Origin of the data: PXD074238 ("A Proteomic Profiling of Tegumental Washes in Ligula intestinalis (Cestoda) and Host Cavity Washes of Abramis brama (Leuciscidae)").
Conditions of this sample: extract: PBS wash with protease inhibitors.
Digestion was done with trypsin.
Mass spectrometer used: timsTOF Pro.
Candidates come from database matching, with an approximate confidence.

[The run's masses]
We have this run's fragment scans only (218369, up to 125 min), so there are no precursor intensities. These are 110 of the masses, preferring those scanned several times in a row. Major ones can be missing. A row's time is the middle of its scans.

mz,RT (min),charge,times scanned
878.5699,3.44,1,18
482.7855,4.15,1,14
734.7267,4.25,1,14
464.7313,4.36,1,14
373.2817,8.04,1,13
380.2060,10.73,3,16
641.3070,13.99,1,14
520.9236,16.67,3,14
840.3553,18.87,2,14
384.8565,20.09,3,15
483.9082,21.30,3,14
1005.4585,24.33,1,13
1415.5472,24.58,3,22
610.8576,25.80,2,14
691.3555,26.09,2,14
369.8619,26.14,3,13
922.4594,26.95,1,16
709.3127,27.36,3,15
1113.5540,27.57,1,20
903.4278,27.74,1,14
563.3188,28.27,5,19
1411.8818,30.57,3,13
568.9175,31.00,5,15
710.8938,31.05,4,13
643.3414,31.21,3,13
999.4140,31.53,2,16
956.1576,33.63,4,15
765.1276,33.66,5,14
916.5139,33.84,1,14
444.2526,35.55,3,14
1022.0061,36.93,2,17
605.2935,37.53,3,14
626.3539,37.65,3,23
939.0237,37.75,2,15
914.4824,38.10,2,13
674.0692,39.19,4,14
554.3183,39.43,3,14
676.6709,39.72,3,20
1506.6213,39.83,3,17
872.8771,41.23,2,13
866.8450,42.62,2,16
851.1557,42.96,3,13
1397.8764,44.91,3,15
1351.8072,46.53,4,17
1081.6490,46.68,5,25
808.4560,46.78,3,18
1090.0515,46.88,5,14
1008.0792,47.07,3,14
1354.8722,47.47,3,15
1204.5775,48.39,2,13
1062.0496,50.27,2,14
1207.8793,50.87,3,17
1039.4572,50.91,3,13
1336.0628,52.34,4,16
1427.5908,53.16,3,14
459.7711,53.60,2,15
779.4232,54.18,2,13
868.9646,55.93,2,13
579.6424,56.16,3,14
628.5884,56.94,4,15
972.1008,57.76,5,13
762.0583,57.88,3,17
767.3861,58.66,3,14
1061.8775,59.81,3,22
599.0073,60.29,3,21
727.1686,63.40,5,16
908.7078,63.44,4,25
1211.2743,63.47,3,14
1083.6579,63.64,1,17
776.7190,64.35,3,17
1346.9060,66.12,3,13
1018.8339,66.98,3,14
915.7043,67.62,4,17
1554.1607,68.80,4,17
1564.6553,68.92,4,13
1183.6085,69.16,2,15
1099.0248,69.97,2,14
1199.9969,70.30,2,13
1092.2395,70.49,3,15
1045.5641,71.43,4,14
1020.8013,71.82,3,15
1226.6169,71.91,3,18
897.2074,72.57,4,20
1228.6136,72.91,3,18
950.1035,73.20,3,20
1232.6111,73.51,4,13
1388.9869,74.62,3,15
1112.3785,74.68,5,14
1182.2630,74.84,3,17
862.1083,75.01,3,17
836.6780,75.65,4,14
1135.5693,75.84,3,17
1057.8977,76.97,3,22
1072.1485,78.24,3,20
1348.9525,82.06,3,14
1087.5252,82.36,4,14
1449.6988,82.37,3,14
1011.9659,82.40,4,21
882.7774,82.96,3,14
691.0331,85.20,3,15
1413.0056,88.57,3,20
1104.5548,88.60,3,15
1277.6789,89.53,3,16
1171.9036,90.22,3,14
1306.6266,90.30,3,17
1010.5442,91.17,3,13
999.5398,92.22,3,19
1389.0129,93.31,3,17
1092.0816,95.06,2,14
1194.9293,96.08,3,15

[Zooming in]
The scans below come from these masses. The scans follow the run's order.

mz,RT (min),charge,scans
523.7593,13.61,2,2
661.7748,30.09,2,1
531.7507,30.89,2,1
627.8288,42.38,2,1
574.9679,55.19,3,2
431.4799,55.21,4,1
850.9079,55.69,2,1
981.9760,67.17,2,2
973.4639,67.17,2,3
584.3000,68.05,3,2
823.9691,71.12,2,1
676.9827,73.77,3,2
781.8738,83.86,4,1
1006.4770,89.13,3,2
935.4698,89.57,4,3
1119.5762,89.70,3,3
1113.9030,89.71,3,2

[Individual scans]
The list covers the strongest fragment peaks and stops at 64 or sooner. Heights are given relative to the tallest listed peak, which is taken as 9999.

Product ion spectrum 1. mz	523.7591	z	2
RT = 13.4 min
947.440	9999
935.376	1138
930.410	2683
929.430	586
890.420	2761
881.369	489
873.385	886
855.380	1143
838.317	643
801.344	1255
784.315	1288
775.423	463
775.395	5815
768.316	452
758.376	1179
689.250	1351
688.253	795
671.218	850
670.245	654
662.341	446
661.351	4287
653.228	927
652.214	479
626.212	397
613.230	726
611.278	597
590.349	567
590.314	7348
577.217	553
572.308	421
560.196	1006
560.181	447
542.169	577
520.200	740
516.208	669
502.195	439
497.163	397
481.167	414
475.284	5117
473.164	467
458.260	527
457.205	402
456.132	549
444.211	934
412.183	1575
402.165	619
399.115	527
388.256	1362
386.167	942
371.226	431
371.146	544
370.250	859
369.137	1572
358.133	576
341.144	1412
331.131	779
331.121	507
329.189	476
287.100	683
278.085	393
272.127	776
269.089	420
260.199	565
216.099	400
Ions assigned: y9 at 947.440; y5 at 590.314; y7 at 775.395; y4 at 475.284; y6 at 661.351; y8 at 890.420; y9-NH3 at 930.410; b4-NH3 at 369.137; y3 at 388.256; y7-NH3 at 758.376; b4 at 386.167; internal-DSQI at 444.211; y8-NH3 at 873.385; b3 at 272.127; internal-GDN at 287.100; internal-ADSQ at 402.165; y9-H2O at 929.430; internal-GDNA at 358.133; y2 at 260.199; y4-NH3 at 458.260; y3-NH3 at 371.226; y5-H2O at 572.308; b5 at 457.205; internal-SQ at 216.099
Interpretation: VGDNADSQIK
Match confidence: very high

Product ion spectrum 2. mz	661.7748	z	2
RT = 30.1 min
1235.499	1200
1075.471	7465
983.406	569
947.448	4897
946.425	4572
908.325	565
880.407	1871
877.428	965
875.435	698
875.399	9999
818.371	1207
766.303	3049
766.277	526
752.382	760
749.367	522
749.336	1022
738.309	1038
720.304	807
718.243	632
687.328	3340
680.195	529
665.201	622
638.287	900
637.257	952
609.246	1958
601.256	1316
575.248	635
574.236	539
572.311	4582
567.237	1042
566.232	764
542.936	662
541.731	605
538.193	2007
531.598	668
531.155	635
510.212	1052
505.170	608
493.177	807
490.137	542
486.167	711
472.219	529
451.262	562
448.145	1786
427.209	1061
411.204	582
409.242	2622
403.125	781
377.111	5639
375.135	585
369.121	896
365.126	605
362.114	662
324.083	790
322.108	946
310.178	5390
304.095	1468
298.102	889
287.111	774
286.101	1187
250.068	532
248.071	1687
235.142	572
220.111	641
Ions assigned: y7 at 875.399; internal-C[Carbamidomethyl]ES at 377.111; y2 at 310.178; y4 at 572.311; y5 at 687.328; y3 at 409.242; b4 at 448.145; internal-GMD at 304.095; y6 at 818.371; b5 at 505.170
Interpretation: AC[Carbamidomethyl]ESGMDYVYK
Match confidence: very high

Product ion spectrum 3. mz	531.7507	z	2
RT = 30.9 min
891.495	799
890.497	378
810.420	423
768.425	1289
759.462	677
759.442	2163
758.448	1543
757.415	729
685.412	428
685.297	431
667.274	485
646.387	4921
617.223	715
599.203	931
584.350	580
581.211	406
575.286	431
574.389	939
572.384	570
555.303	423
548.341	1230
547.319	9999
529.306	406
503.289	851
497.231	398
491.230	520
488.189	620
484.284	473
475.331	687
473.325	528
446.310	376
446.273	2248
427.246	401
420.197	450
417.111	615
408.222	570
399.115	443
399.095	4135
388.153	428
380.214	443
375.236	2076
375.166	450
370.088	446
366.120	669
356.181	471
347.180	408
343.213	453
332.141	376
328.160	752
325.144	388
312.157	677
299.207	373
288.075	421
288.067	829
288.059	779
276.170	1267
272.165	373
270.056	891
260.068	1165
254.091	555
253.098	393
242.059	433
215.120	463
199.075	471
Ions assigned: y5 at 547.319; y6 at 646.387; b4-H2O at 399.095; y4 at 446.273; y3 at 375.236; y2 at 276.170; a3 at 260.068; b6-H2O at 599.203; b3-H2O at 270.056; b3 at 288.067; y7-H2O at 757.415; b6 at 617.223; b4 at 417.111; y5-H2O at 529.306
Interpretation: C[Pyro-carbamidomethyl]GSEVTAVTR
Match confidence: moderate

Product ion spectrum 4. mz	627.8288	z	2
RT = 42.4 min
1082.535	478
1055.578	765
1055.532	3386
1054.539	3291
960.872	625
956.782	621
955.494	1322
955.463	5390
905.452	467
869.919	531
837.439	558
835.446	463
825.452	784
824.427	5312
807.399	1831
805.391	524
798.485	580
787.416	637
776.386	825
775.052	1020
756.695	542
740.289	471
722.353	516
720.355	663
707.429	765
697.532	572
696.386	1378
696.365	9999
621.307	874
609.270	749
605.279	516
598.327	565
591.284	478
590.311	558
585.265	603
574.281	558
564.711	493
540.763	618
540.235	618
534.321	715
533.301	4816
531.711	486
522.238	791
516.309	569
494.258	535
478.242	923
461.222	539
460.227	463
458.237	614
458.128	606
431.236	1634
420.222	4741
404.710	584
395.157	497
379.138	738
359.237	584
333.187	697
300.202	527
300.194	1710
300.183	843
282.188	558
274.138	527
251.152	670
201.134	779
Ions assigned: y6 at 696.365; y8 at 955.463; y7 at 824.427; y5 at 533.301; y4 at 420.222; y9 at 1054.539; y7-NH3 at 807.399; b3 at 300.194; b4 at 431.236; y8^2+ at 478.242; internal-VMQY at 522.238; y3 at 333.187; b6 at 722.353; b8-NH3 at 905.452; b7 at 835.446
Interpretation: TVVMQYLSSAR
Match confidence: very high

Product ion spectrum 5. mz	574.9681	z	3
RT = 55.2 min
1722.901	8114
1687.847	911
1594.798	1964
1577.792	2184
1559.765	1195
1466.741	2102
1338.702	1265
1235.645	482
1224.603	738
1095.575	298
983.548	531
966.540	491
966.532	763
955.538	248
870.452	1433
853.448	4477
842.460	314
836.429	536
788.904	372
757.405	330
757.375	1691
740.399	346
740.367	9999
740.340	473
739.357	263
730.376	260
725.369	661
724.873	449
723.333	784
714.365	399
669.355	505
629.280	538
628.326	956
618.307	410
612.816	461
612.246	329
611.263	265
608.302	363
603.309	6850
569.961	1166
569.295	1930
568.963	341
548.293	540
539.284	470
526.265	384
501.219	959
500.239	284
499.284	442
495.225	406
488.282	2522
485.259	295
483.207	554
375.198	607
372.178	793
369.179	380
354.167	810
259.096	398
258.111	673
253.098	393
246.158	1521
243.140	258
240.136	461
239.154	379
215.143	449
Ions assigned: y6 at 740.367; parent at 1722.901; y5 at 603.309; y7 at 853.448; y4 at 488.282; y13-NH3 at 1577.792; y12 at 1466.741; y13 at 1594.798; parent-NH3^3+ at 569.295; b6 at 757.375; y2 at 246.158; b7 at 870.452; internal-ELEE at 501.219; b5 at 628.326; internal-ELE-H2O at 354.167; internal-ELE at 372.178; y6-NH3 at 723.333; b8-NH3 at 966.532; y10 at 1224.603; y12-NH3^2+ at 725.369; y3 at 375.198; y9^2+ at 548.293; y7-NH3 at 836.429; b8 at 983.548; y11^2+ at 669.355; y8 at 966.540; b10 at 1235.645; b6-NH3 at 740.340; y9-H2O^2+ at 539.284; b2-NH3 at 240.136; y10^2+ at 612.816; y12-H2O^2+ at 724.873; b4 at 499.284; b10^2+ at 618.307; b3-NH3 at 369.179; b2-H2O at 239.154; y13-H2O^2+ at 788.904; parent-H2O^3+ at 568.963; a7 at 842.460; y9 at 1095.575; internal-LEEI at 485.259; b6-H2O at 739.357; b12-H2O^2+ at 730.376; a8 at 955.538
Interpretation: KQELEEILHDLEAR
Match confidence: very high

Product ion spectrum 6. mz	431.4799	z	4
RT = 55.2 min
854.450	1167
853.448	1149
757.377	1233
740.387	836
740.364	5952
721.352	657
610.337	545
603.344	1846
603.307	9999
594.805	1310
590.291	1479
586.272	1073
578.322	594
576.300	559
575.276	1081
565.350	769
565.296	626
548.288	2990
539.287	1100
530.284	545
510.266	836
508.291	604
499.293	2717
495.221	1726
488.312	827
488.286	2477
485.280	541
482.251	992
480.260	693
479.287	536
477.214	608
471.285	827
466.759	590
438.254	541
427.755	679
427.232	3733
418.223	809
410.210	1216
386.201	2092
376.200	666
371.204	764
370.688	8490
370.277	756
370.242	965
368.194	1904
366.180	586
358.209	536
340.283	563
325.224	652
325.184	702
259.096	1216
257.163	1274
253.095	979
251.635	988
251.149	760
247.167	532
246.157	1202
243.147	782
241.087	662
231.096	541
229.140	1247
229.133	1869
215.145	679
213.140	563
The same neutral mass as scan 5, in a different charge state and at about the same time. Shared peaks include scan 5's b4, b6, y2, y4, y5, y6, y7 and y9^2+.
Ions assigned: y5 at 603.307; y6^2+ at 370.688; y6 at 740.364; y7^2+ at 427.232; y9^2+ at 548.288; b4 at 499.293; y4 at 488.286; b3 at 386.201; b3-H2O at 368.194; y2-NH3 at 229.133; internal-HDLE at 495.221; b2 at 257.163; b6 at 757.377; y2 at 246.157; y7 isotope at 854.450; y7 at 853.448; y9-H2O^2+ at 539.287; y5-NH3 at 586.272; internal-HD at 253.095; y7-H2O^2+ at 418.223; internal-LH at 251.149; internal-LHD at 366.180; a3 at 358.209
Interpretation: KQELEEILHDLEAR
Match confidence: very high

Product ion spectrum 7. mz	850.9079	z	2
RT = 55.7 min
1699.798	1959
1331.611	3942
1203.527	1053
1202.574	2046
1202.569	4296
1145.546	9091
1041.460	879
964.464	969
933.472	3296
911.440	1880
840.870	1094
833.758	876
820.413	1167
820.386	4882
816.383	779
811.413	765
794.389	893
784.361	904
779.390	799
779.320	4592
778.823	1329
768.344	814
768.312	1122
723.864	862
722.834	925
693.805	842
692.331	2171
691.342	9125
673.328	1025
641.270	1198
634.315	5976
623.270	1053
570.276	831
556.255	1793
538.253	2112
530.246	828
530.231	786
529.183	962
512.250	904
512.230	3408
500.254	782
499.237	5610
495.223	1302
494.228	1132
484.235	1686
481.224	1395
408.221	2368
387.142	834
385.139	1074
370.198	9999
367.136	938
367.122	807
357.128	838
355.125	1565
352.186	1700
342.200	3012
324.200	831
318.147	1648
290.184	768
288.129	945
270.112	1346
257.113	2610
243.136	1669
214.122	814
Ions assigned: b3 at 370.198; y7 at 691.342; y11 at 1145.546; y6 at 634.315; b4 at 499.237; y8 at 820.386; y12 at 1202.569; y13 at 1331.611; y9 at 933.472; a3 at 342.200; b2 at 257.113; y4 at 408.221; b5-H2O at 538.253; b5 at 556.255; b3-H2O at 352.186; b4-H2O at 481.224; y7-H2O at 673.328; b7 at 768.344
Interpretation: [Formyl]-VELEGPDIEGPEGGFK
Match confidence: moderate

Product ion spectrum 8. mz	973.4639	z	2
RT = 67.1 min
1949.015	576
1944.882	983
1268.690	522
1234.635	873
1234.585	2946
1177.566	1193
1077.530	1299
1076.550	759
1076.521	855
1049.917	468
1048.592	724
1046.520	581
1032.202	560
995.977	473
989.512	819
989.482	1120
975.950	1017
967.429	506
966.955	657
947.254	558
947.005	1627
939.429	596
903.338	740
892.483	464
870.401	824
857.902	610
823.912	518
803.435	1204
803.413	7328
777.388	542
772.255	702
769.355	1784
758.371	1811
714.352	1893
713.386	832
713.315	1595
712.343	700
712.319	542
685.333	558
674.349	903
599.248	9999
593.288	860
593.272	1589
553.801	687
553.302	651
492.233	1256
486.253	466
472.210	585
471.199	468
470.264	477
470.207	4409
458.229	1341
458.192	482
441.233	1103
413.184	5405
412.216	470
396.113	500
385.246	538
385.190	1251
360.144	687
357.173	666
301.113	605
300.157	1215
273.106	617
Ions assigned: b6 at 599.248; y7 at 803.413; b4 at 413.184; b5 at 470.207; y11 at 1234.585; y14-H2O^2+ at 758.371; b8 at 769.355; y5 at 593.272; y4 at 492.233; a4 at 385.190; internal-IGE at 300.157; y10 at 1177.566; y8 at 989.482; internal-PITE at 441.233; y12^2+ at 674.349; y9 at 1076.521; b9 at 870.401; b7 at 712.343; internal-GEIG at 357.173; b10-H2O at 939.429; y15^2+ at 823.912
Interpretation: C[Pyro-carbamidomethyl]GVIGEIGTSWPITESEK
Match confidence: moderate

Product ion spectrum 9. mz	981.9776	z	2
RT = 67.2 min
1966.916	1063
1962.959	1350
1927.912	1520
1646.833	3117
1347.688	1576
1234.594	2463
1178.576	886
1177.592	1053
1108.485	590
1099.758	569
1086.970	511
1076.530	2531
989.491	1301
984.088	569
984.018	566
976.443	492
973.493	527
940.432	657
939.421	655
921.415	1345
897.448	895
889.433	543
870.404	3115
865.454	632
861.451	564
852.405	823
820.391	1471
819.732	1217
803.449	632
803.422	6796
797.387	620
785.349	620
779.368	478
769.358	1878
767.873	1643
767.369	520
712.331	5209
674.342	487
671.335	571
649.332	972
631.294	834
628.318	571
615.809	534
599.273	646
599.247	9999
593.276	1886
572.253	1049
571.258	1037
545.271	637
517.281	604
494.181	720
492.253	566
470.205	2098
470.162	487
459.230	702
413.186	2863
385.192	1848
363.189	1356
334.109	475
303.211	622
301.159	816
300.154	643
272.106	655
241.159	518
Ions assigned: y7 at 803.422; y15 at 1646.833; y9 at 1076.530; y11 at 1234.594; y5 at 593.276; y12 at 1347.688; y3 at 363.189; parent at 1962.959; y8 at 989.491; y10 at 1177.592; internal-IGE at 300.154; y14^2+ at 767.369; y12^2+ at 674.342
Interpretation: C[Carbamidomethyl]GVIGEIGTSWPITESEK
Match confidence: very high

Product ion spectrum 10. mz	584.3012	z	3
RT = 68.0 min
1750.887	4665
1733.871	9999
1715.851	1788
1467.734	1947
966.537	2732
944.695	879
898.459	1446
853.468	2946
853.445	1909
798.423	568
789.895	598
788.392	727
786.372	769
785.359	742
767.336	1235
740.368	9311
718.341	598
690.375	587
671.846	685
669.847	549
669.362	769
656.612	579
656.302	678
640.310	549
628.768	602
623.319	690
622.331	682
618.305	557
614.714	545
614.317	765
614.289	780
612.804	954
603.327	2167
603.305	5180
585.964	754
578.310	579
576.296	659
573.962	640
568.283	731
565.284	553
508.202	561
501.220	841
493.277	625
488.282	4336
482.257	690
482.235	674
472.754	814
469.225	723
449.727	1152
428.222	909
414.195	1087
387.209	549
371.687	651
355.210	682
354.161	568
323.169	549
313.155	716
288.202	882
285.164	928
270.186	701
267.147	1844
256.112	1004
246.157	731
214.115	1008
Relative to scan 6, the neutral mass is about 27.99 Da heavier. Recurring here: scan 6's y2, y4, y5, y6 and y7. Moved by the same mass: scan 6's b3 to 414.195, b6 to 785.359.
Ions assigned: y6 at 740.368; y5 at 603.305; parent at 1750.887; y4 at 488.282; y8 at 966.537; y7 at 853.445; b2-H2O at 267.147; b7 at 898.459; b7^2+ at 449.727; b3 at 414.195; y10^2+ at 612.804; internal-ELEE at 501.220; y11^2+ at 669.362; b6 at 785.359; y2 at 246.157; b10-H2O^2+ at 623.319; internal-EILH at 493.277; parent-H2O^3+ at 578.310
Interpretation: [Formyl]-KQELEEILHDLEAR
Match confidence: moderate
Also possible: K[Formyl]QELEEILHDLEAR (very low)
The peaks do not settle the modification site.

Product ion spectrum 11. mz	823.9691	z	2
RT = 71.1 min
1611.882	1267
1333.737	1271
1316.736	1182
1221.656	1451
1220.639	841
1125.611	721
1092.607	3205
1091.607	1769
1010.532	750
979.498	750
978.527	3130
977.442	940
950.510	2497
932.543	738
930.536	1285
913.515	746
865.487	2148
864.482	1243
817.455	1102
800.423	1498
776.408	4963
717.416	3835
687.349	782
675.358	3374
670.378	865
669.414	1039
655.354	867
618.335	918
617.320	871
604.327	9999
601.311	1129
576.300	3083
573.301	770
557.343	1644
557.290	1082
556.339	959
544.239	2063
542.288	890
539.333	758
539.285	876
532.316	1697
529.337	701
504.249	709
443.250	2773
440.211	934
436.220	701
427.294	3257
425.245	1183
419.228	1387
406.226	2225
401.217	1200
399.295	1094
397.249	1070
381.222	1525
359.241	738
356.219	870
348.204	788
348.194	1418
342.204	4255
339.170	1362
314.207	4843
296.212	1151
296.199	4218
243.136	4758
Ions assigned: y6 at 604.327; b3 at 314.207; b3-H2O at 296.199; y7 at 717.416; b4 at 427.294; y9 at 978.527; internal-SLLE at 443.250; y4 at 406.226; y10 at 1091.607; b8 at 930.536; y12 at 1333.737; y8 at 864.482; y12-NH3 at 1316.736; a4 at 399.295; b6 at 669.414; b5 at 556.339; internal-LLE at 356.219; y11 at 1220.639; b8-NH3 at 913.515; internal-ELNF at 504.249
Interpretation: ISLLELNFLPTTGTK
Match confidence: very high

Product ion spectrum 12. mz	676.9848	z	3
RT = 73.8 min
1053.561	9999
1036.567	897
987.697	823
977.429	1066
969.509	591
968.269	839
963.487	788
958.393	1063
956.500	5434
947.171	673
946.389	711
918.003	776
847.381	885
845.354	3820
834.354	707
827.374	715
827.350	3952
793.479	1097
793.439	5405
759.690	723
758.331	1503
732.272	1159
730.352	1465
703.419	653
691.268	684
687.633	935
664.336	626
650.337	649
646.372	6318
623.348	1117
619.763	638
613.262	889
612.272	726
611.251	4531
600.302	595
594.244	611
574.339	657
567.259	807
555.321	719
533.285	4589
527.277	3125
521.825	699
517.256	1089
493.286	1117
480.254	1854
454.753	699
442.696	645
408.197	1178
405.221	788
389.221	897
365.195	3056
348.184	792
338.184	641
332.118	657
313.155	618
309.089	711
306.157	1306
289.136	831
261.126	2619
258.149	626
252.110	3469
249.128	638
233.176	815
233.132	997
Ions assigned: y8 at 1053.561; y5 at 646.372; y7 at 956.500; y6 at 793.439; y4 at 533.285; b5 at 611.251; b7-H2O at 827.350; b7 at 845.354; b2 at 252.110; y8^2+ at 527.277; b3 at 365.195; b6 at 758.331; y2 at 306.157; b8-H2O at 958.393; y2-NH3 at 289.136; y3 at 405.221; b5-NH3 at 594.244
Interpretation: HNLMDFSMPYFIQVMR
Match confidence: low
Also possible: HNIMDFSMPYFIQVMR (low)
The I/L forms fit the peaks equally well.

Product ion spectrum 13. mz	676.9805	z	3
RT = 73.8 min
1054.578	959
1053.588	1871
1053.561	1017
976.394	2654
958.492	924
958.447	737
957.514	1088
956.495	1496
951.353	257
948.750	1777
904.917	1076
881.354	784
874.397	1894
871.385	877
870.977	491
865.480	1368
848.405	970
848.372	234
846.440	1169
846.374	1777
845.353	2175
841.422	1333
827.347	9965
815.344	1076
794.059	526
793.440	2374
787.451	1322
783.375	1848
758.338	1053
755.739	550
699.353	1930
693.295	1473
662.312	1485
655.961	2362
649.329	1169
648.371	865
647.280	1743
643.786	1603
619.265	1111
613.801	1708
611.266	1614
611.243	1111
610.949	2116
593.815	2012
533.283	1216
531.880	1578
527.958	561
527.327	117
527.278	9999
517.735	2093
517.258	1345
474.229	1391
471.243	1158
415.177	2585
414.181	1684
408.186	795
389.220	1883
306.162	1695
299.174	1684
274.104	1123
Ions assigned: y8^2+ at 527.278; b7-H2O at 827.347; b8 at 976.394; y6 at 793.440; b7 at 845.353; internal-FIQ at 389.220; y2 at 306.162; b7-H2O^2+ at 414.181; b5 at 611.266; y7 at 956.495; y4 at 533.283; internal-PYFIQ at 649.329; b6 at 758.338; y8 at 1053.561
Interpretation: HNLMDFSMPYFIQVMR
Match confidence: low
Also possible: HNIMDFSMPYFIQVMR (low)
The I/L forms fit the peaks equally well.

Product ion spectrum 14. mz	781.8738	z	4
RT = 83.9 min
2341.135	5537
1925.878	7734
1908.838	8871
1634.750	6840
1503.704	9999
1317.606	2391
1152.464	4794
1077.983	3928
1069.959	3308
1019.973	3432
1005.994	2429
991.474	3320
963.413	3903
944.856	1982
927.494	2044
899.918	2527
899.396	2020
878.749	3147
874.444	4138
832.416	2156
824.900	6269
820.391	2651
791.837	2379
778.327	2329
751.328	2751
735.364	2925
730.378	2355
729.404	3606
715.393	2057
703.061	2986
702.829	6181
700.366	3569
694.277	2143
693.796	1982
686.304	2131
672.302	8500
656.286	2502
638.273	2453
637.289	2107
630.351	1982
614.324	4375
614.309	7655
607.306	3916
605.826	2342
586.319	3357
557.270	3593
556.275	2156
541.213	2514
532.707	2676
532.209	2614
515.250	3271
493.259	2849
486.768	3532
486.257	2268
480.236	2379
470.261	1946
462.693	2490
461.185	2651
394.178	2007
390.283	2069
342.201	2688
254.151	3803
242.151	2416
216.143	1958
Ions assigned: y12 at 1503.704; y15-NH3 at 1908.838; y6 at 672.302; y15 at 1925.878; b6 at 614.309; y13 at 1634.750; y11^2+ at 702.829; y15^2+ at 963.413; b3-H2O at 254.151; y5 at 557.270; y16^2+ at 1019.973; a6 at 586.319; internal-IDL at 342.201; y14^2+ at 899.396; internal-YMV at 394.178; internal-IDLQ at 470.261
Interpretation: VTAINDPFIDLQYMVYMFKYDSTHGR
Match confidence: high

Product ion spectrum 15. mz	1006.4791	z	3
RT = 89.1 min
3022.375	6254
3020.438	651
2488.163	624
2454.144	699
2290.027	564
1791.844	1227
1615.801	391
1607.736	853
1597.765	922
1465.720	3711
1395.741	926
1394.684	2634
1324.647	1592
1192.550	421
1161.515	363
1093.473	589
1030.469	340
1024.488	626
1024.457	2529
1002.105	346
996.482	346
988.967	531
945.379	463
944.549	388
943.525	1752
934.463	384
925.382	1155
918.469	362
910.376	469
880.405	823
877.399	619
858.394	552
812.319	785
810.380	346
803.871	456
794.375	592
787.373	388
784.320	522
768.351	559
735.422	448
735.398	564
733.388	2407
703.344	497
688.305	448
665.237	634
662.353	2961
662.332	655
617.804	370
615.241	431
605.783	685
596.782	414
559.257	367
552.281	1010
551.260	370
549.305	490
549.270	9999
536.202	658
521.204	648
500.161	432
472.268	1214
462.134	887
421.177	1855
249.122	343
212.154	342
Ions assigned: y5 at 549.270; b14 at 1465.720; y6 at 662.353; b13 at 1394.684; b9 at 1024.457; y7 at 733.388; b4 at 421.177; y9 at 943.525; y9^2+ at 472.268; b8 at 925.382; y10^2+ at 552.281; b7 at 812.319; b5 at 536.202; b6 at 665.237; b10-H2O at 1093.473; a7 at 784.320; b11-H2O at 1192.550; a2 at 249.122
Interpretation: FESGDEFLVSVLAAMGEEC[Carbamidomethyl]PIAIKPMSS via the M+3 peak
Match confidence: high

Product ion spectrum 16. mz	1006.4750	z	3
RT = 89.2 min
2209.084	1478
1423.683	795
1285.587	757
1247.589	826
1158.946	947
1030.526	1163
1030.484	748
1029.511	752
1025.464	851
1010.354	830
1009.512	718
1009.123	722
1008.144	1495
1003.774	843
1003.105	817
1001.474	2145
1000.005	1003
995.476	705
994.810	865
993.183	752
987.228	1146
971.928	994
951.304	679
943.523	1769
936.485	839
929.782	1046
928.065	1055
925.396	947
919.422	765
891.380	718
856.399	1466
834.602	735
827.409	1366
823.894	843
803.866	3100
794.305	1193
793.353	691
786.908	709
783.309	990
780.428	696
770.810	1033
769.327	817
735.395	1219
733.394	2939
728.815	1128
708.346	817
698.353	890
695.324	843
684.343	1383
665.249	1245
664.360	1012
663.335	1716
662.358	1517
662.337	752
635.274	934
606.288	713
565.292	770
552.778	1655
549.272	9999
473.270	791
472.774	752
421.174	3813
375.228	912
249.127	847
Ions assigned: y5 at 549.272; b4 at 421.174; y7 at 733.394; y9 at 943.523; y6 at 662.358; b6 at 665.249; b7-H2O at 794.305; b8 at 925.396; a2 at 249.127
Interpretation: FESGDEFLVSVLAAMGEEC[Carbamidomethyl]PIAIKPMSS via the M+3 peak
Match confidence: high

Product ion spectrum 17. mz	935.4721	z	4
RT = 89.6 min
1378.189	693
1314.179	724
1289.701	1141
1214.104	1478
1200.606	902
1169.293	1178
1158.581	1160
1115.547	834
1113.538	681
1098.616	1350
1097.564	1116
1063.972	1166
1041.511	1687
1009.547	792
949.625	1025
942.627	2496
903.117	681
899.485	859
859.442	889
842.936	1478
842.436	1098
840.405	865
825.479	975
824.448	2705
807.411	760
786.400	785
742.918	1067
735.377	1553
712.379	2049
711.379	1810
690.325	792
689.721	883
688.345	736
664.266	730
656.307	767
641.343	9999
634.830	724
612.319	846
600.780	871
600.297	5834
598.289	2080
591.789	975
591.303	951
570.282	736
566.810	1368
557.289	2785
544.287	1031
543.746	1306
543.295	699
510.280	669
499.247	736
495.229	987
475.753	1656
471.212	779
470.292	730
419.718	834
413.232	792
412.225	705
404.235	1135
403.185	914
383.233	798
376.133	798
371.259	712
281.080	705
Ions assigned: y5 at 641.343; b11^2+ at 600.297; b7 at 824.448; b5 at 598.289; b6 at 711.379; b9 at 1041.511; y12^2+ at 735.377; y14^2+ isotope at 842.936; y20^2+ at 1214.104; y14^2+ at 842.436; y4 at 544.287; b11-NH3^2+ at 591.789; y22^2+ at 1314.179; y24^2+ at 1378.189
Interpretation: RSPQELLC[Carbamidomethyl]GASLISDEWILTAAHC[Carbamidomethyl]ILYPPWNK
Match confidence: high

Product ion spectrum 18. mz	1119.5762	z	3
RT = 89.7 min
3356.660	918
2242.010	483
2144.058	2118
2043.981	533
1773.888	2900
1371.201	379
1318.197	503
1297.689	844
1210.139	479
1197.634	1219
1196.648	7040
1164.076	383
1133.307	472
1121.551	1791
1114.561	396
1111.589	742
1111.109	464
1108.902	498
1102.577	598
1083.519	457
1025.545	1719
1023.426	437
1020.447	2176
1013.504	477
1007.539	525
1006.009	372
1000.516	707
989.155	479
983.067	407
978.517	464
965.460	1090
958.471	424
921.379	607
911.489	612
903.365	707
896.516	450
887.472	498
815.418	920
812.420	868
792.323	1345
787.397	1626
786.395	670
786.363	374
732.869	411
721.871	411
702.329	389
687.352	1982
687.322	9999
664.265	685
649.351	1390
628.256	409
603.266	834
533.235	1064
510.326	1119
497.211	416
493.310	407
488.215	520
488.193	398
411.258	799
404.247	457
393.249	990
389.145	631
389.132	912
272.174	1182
Ions assigned: y5 at 687.322; y10 at 1196.648; b16 at 1773.888; y6 isotope at 787.397; y11^2+ at 649.351; b7 at 792.323; internal-PVLTV at 510.326; b5 at 533.235; internal-SEGD at 389.132; y11 at 1297.689; internal-LTPV at 411.258; b8-H2O at 903.365; y8 at 1000.516; b6 at 664.265; y6 at 786.395; b8 at 921.379
Interpretation: SGTTWMQEIVP[Oxidation]LVVSEGDLTPVLTVPNWDR via the M+1 peak
Match confidence: high

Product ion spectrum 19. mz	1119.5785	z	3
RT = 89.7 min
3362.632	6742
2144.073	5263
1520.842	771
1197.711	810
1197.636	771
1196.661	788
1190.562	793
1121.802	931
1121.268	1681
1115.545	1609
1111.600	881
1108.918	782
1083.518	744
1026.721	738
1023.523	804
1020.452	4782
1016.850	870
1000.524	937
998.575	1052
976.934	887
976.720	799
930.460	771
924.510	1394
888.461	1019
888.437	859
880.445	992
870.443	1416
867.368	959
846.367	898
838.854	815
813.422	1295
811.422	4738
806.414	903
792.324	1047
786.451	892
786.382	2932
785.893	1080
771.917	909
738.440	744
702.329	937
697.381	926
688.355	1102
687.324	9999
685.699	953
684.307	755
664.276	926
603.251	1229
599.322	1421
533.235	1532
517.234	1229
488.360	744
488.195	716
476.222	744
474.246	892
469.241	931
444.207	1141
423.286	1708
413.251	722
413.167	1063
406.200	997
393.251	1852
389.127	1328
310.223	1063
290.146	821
Ions assigned: y5 at 687.324; y6 at 786.382; b5 at 533.235; internal-SEGD at 389.127; b7 at 792.324; y8 at 1000.524; b6 at 664.276; y12-NH3^2+ at 697.381; y2 at 290.146; y10 at 1196.661; y3 at 476.222
Interpretation: SGTTWMQEIVP[Oxidation]LVVSEGDLTPVLTVPNWDR via the M+1 peak
Match confidence: low
Also possible: SGTTWMQEIVPLVVSEGDLTP[Oxidation]VLTVPNWDR via the M+1 peak (very low)
The peaks do not settle the modification site.

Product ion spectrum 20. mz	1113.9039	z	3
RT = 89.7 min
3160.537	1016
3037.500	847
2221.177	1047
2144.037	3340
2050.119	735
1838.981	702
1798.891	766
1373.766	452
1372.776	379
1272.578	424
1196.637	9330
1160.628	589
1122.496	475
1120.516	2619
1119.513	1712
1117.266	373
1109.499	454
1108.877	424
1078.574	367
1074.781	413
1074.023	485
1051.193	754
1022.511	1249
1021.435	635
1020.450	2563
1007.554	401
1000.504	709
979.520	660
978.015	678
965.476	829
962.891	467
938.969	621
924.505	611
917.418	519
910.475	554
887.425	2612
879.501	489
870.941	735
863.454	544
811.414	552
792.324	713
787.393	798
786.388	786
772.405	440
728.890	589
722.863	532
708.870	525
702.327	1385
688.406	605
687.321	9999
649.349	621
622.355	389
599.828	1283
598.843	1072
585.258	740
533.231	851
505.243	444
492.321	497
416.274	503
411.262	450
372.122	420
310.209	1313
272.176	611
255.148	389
Ions assigned: y5 at 687.321; y10 at 1196.637; b20 at 2144.037; y7 at 887.425; internal-IVP at 310.209; b5 at 533.231; y6 isotope at 787.393; y6 at 786.388; y16 at 1798.891; b7 at 792.324; y8 at 1000.504; y11^2+ at 649.349
Interpretation: SGTTWMQEIVPLVVSEGDLTPVLTVPNWDR
Match confidence: moderate
Also possible: SGTTWMQEVIPLVVSEGDLTPVLTVPNWDR (very low)
The peaks leave doubt about the order of one residue pair.

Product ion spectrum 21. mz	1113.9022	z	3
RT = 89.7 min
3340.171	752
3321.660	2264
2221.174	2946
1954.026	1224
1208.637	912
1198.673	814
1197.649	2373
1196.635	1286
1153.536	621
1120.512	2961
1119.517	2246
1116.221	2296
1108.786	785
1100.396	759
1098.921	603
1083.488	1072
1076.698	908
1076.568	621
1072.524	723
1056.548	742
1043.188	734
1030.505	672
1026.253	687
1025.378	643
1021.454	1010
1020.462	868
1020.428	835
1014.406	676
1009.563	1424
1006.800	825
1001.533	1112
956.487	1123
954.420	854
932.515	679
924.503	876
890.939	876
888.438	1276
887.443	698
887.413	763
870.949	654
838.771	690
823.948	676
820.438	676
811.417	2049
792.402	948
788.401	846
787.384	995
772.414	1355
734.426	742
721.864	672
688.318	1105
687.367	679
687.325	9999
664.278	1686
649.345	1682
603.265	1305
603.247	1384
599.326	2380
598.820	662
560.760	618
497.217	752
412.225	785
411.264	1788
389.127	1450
Ions assigned: y5 at 687.325; b6 at 664.278; y11^2+ at 649.345; internal-SEGD at 389.127; y10 at 1196.635; y16-H2O^2+ at 890.939; y7 at 887.443; y10^2+ at 598.820
Interpretation: SGTTWMQEIVPLVVSEGDLTPVLTVPNWDR
Match confidence: low

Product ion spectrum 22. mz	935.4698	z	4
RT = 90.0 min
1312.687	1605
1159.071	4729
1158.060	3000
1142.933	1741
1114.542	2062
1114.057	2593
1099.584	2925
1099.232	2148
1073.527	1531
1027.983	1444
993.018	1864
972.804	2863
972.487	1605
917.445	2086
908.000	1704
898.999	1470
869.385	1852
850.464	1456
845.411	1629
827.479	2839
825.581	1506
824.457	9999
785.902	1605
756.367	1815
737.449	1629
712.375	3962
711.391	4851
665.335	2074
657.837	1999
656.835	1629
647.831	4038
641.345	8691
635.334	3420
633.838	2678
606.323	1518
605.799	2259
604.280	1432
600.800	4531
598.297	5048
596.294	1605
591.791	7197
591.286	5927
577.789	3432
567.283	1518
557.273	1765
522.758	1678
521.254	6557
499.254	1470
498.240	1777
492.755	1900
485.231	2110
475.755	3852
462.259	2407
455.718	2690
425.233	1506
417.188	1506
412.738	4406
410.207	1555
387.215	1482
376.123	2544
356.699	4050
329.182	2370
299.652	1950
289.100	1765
The same precursor as scan 17 and at about the same time. Recurring here: that scan's b5, b6, b7 and y5.
Ions assigned: b7 at 824.457; y5 at 641.345; b11-NH3^2+ at 591.791; b9^2+ at 521.254; b11-H2O^2+ at 591.286; b5 at 598.297; b6 at 711.391; b7^2+ at 412.738; b12-H2O^2+ at 647.831; y18^2+ at 1114.057; internal-GASL at 329.182; b5^2+ at 299.652; b8^2+ at 492.755; internal-C[Carbamidomethyl]GA at 289.100; b12^2+ at 656.835; y13^2+ at 785.902; y25^3+ at 972.487; b12 at 1312.687; y15^2+ at 898.999
Interpretation: RSPQELLC[Carbamidomethyl]GASLISDEWILTAAHC[Carbamidomethyl]ILYPPWNK
Match confidence: high

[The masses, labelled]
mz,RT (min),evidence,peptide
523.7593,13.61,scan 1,VGDNADSQIK
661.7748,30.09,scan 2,AC[Carbamidomethyl]ESGMDYVYK
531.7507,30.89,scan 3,C[Pyro-carbamidomethyl]GSEVTAVTR (uncertain)
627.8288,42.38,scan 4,TVVMQYLSSAR
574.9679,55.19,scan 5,KQELEEILHDLEAR
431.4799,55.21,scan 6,KQELEEILHDLEAR
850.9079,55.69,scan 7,[Formyl]-VELEGPDIEGPEGGFK (uncertain)
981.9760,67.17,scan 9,C[Carbamidomethyl]GVIGEIGTSWPITESEK
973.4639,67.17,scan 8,C[Pyro-carbamidomethyl]GVIGEIGTSWPITESEK (uncertain)
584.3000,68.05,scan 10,[Formyl]-KQELEEILHDLEAR (uncertain)
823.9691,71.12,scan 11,ISLLELNFLPTTGTK
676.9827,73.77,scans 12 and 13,HNLMDFSMPYFIQVMR (I or L uncertain)
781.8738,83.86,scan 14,VTAINDPFIDLQYMVYMFKYDSTHGR
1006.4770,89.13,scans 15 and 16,FESGDEFLVSVLAAMGEEC[Carbamidomethyl]PIAIKPMSS via the M+3 peak
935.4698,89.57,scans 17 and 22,RSPQELLC[Carbamidomethyl]GASLISDEWILTAAHC[Carbamidomethyl]ILYPPWNK
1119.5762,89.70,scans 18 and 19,SGTTWMQEIVP[Oxidation]LVVSEGDLTPVLTVPNWDR via the M+1 peak
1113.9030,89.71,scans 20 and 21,SGTTWMQEIVPLVVSEGDLTPVLTVPNWDR (uncertain)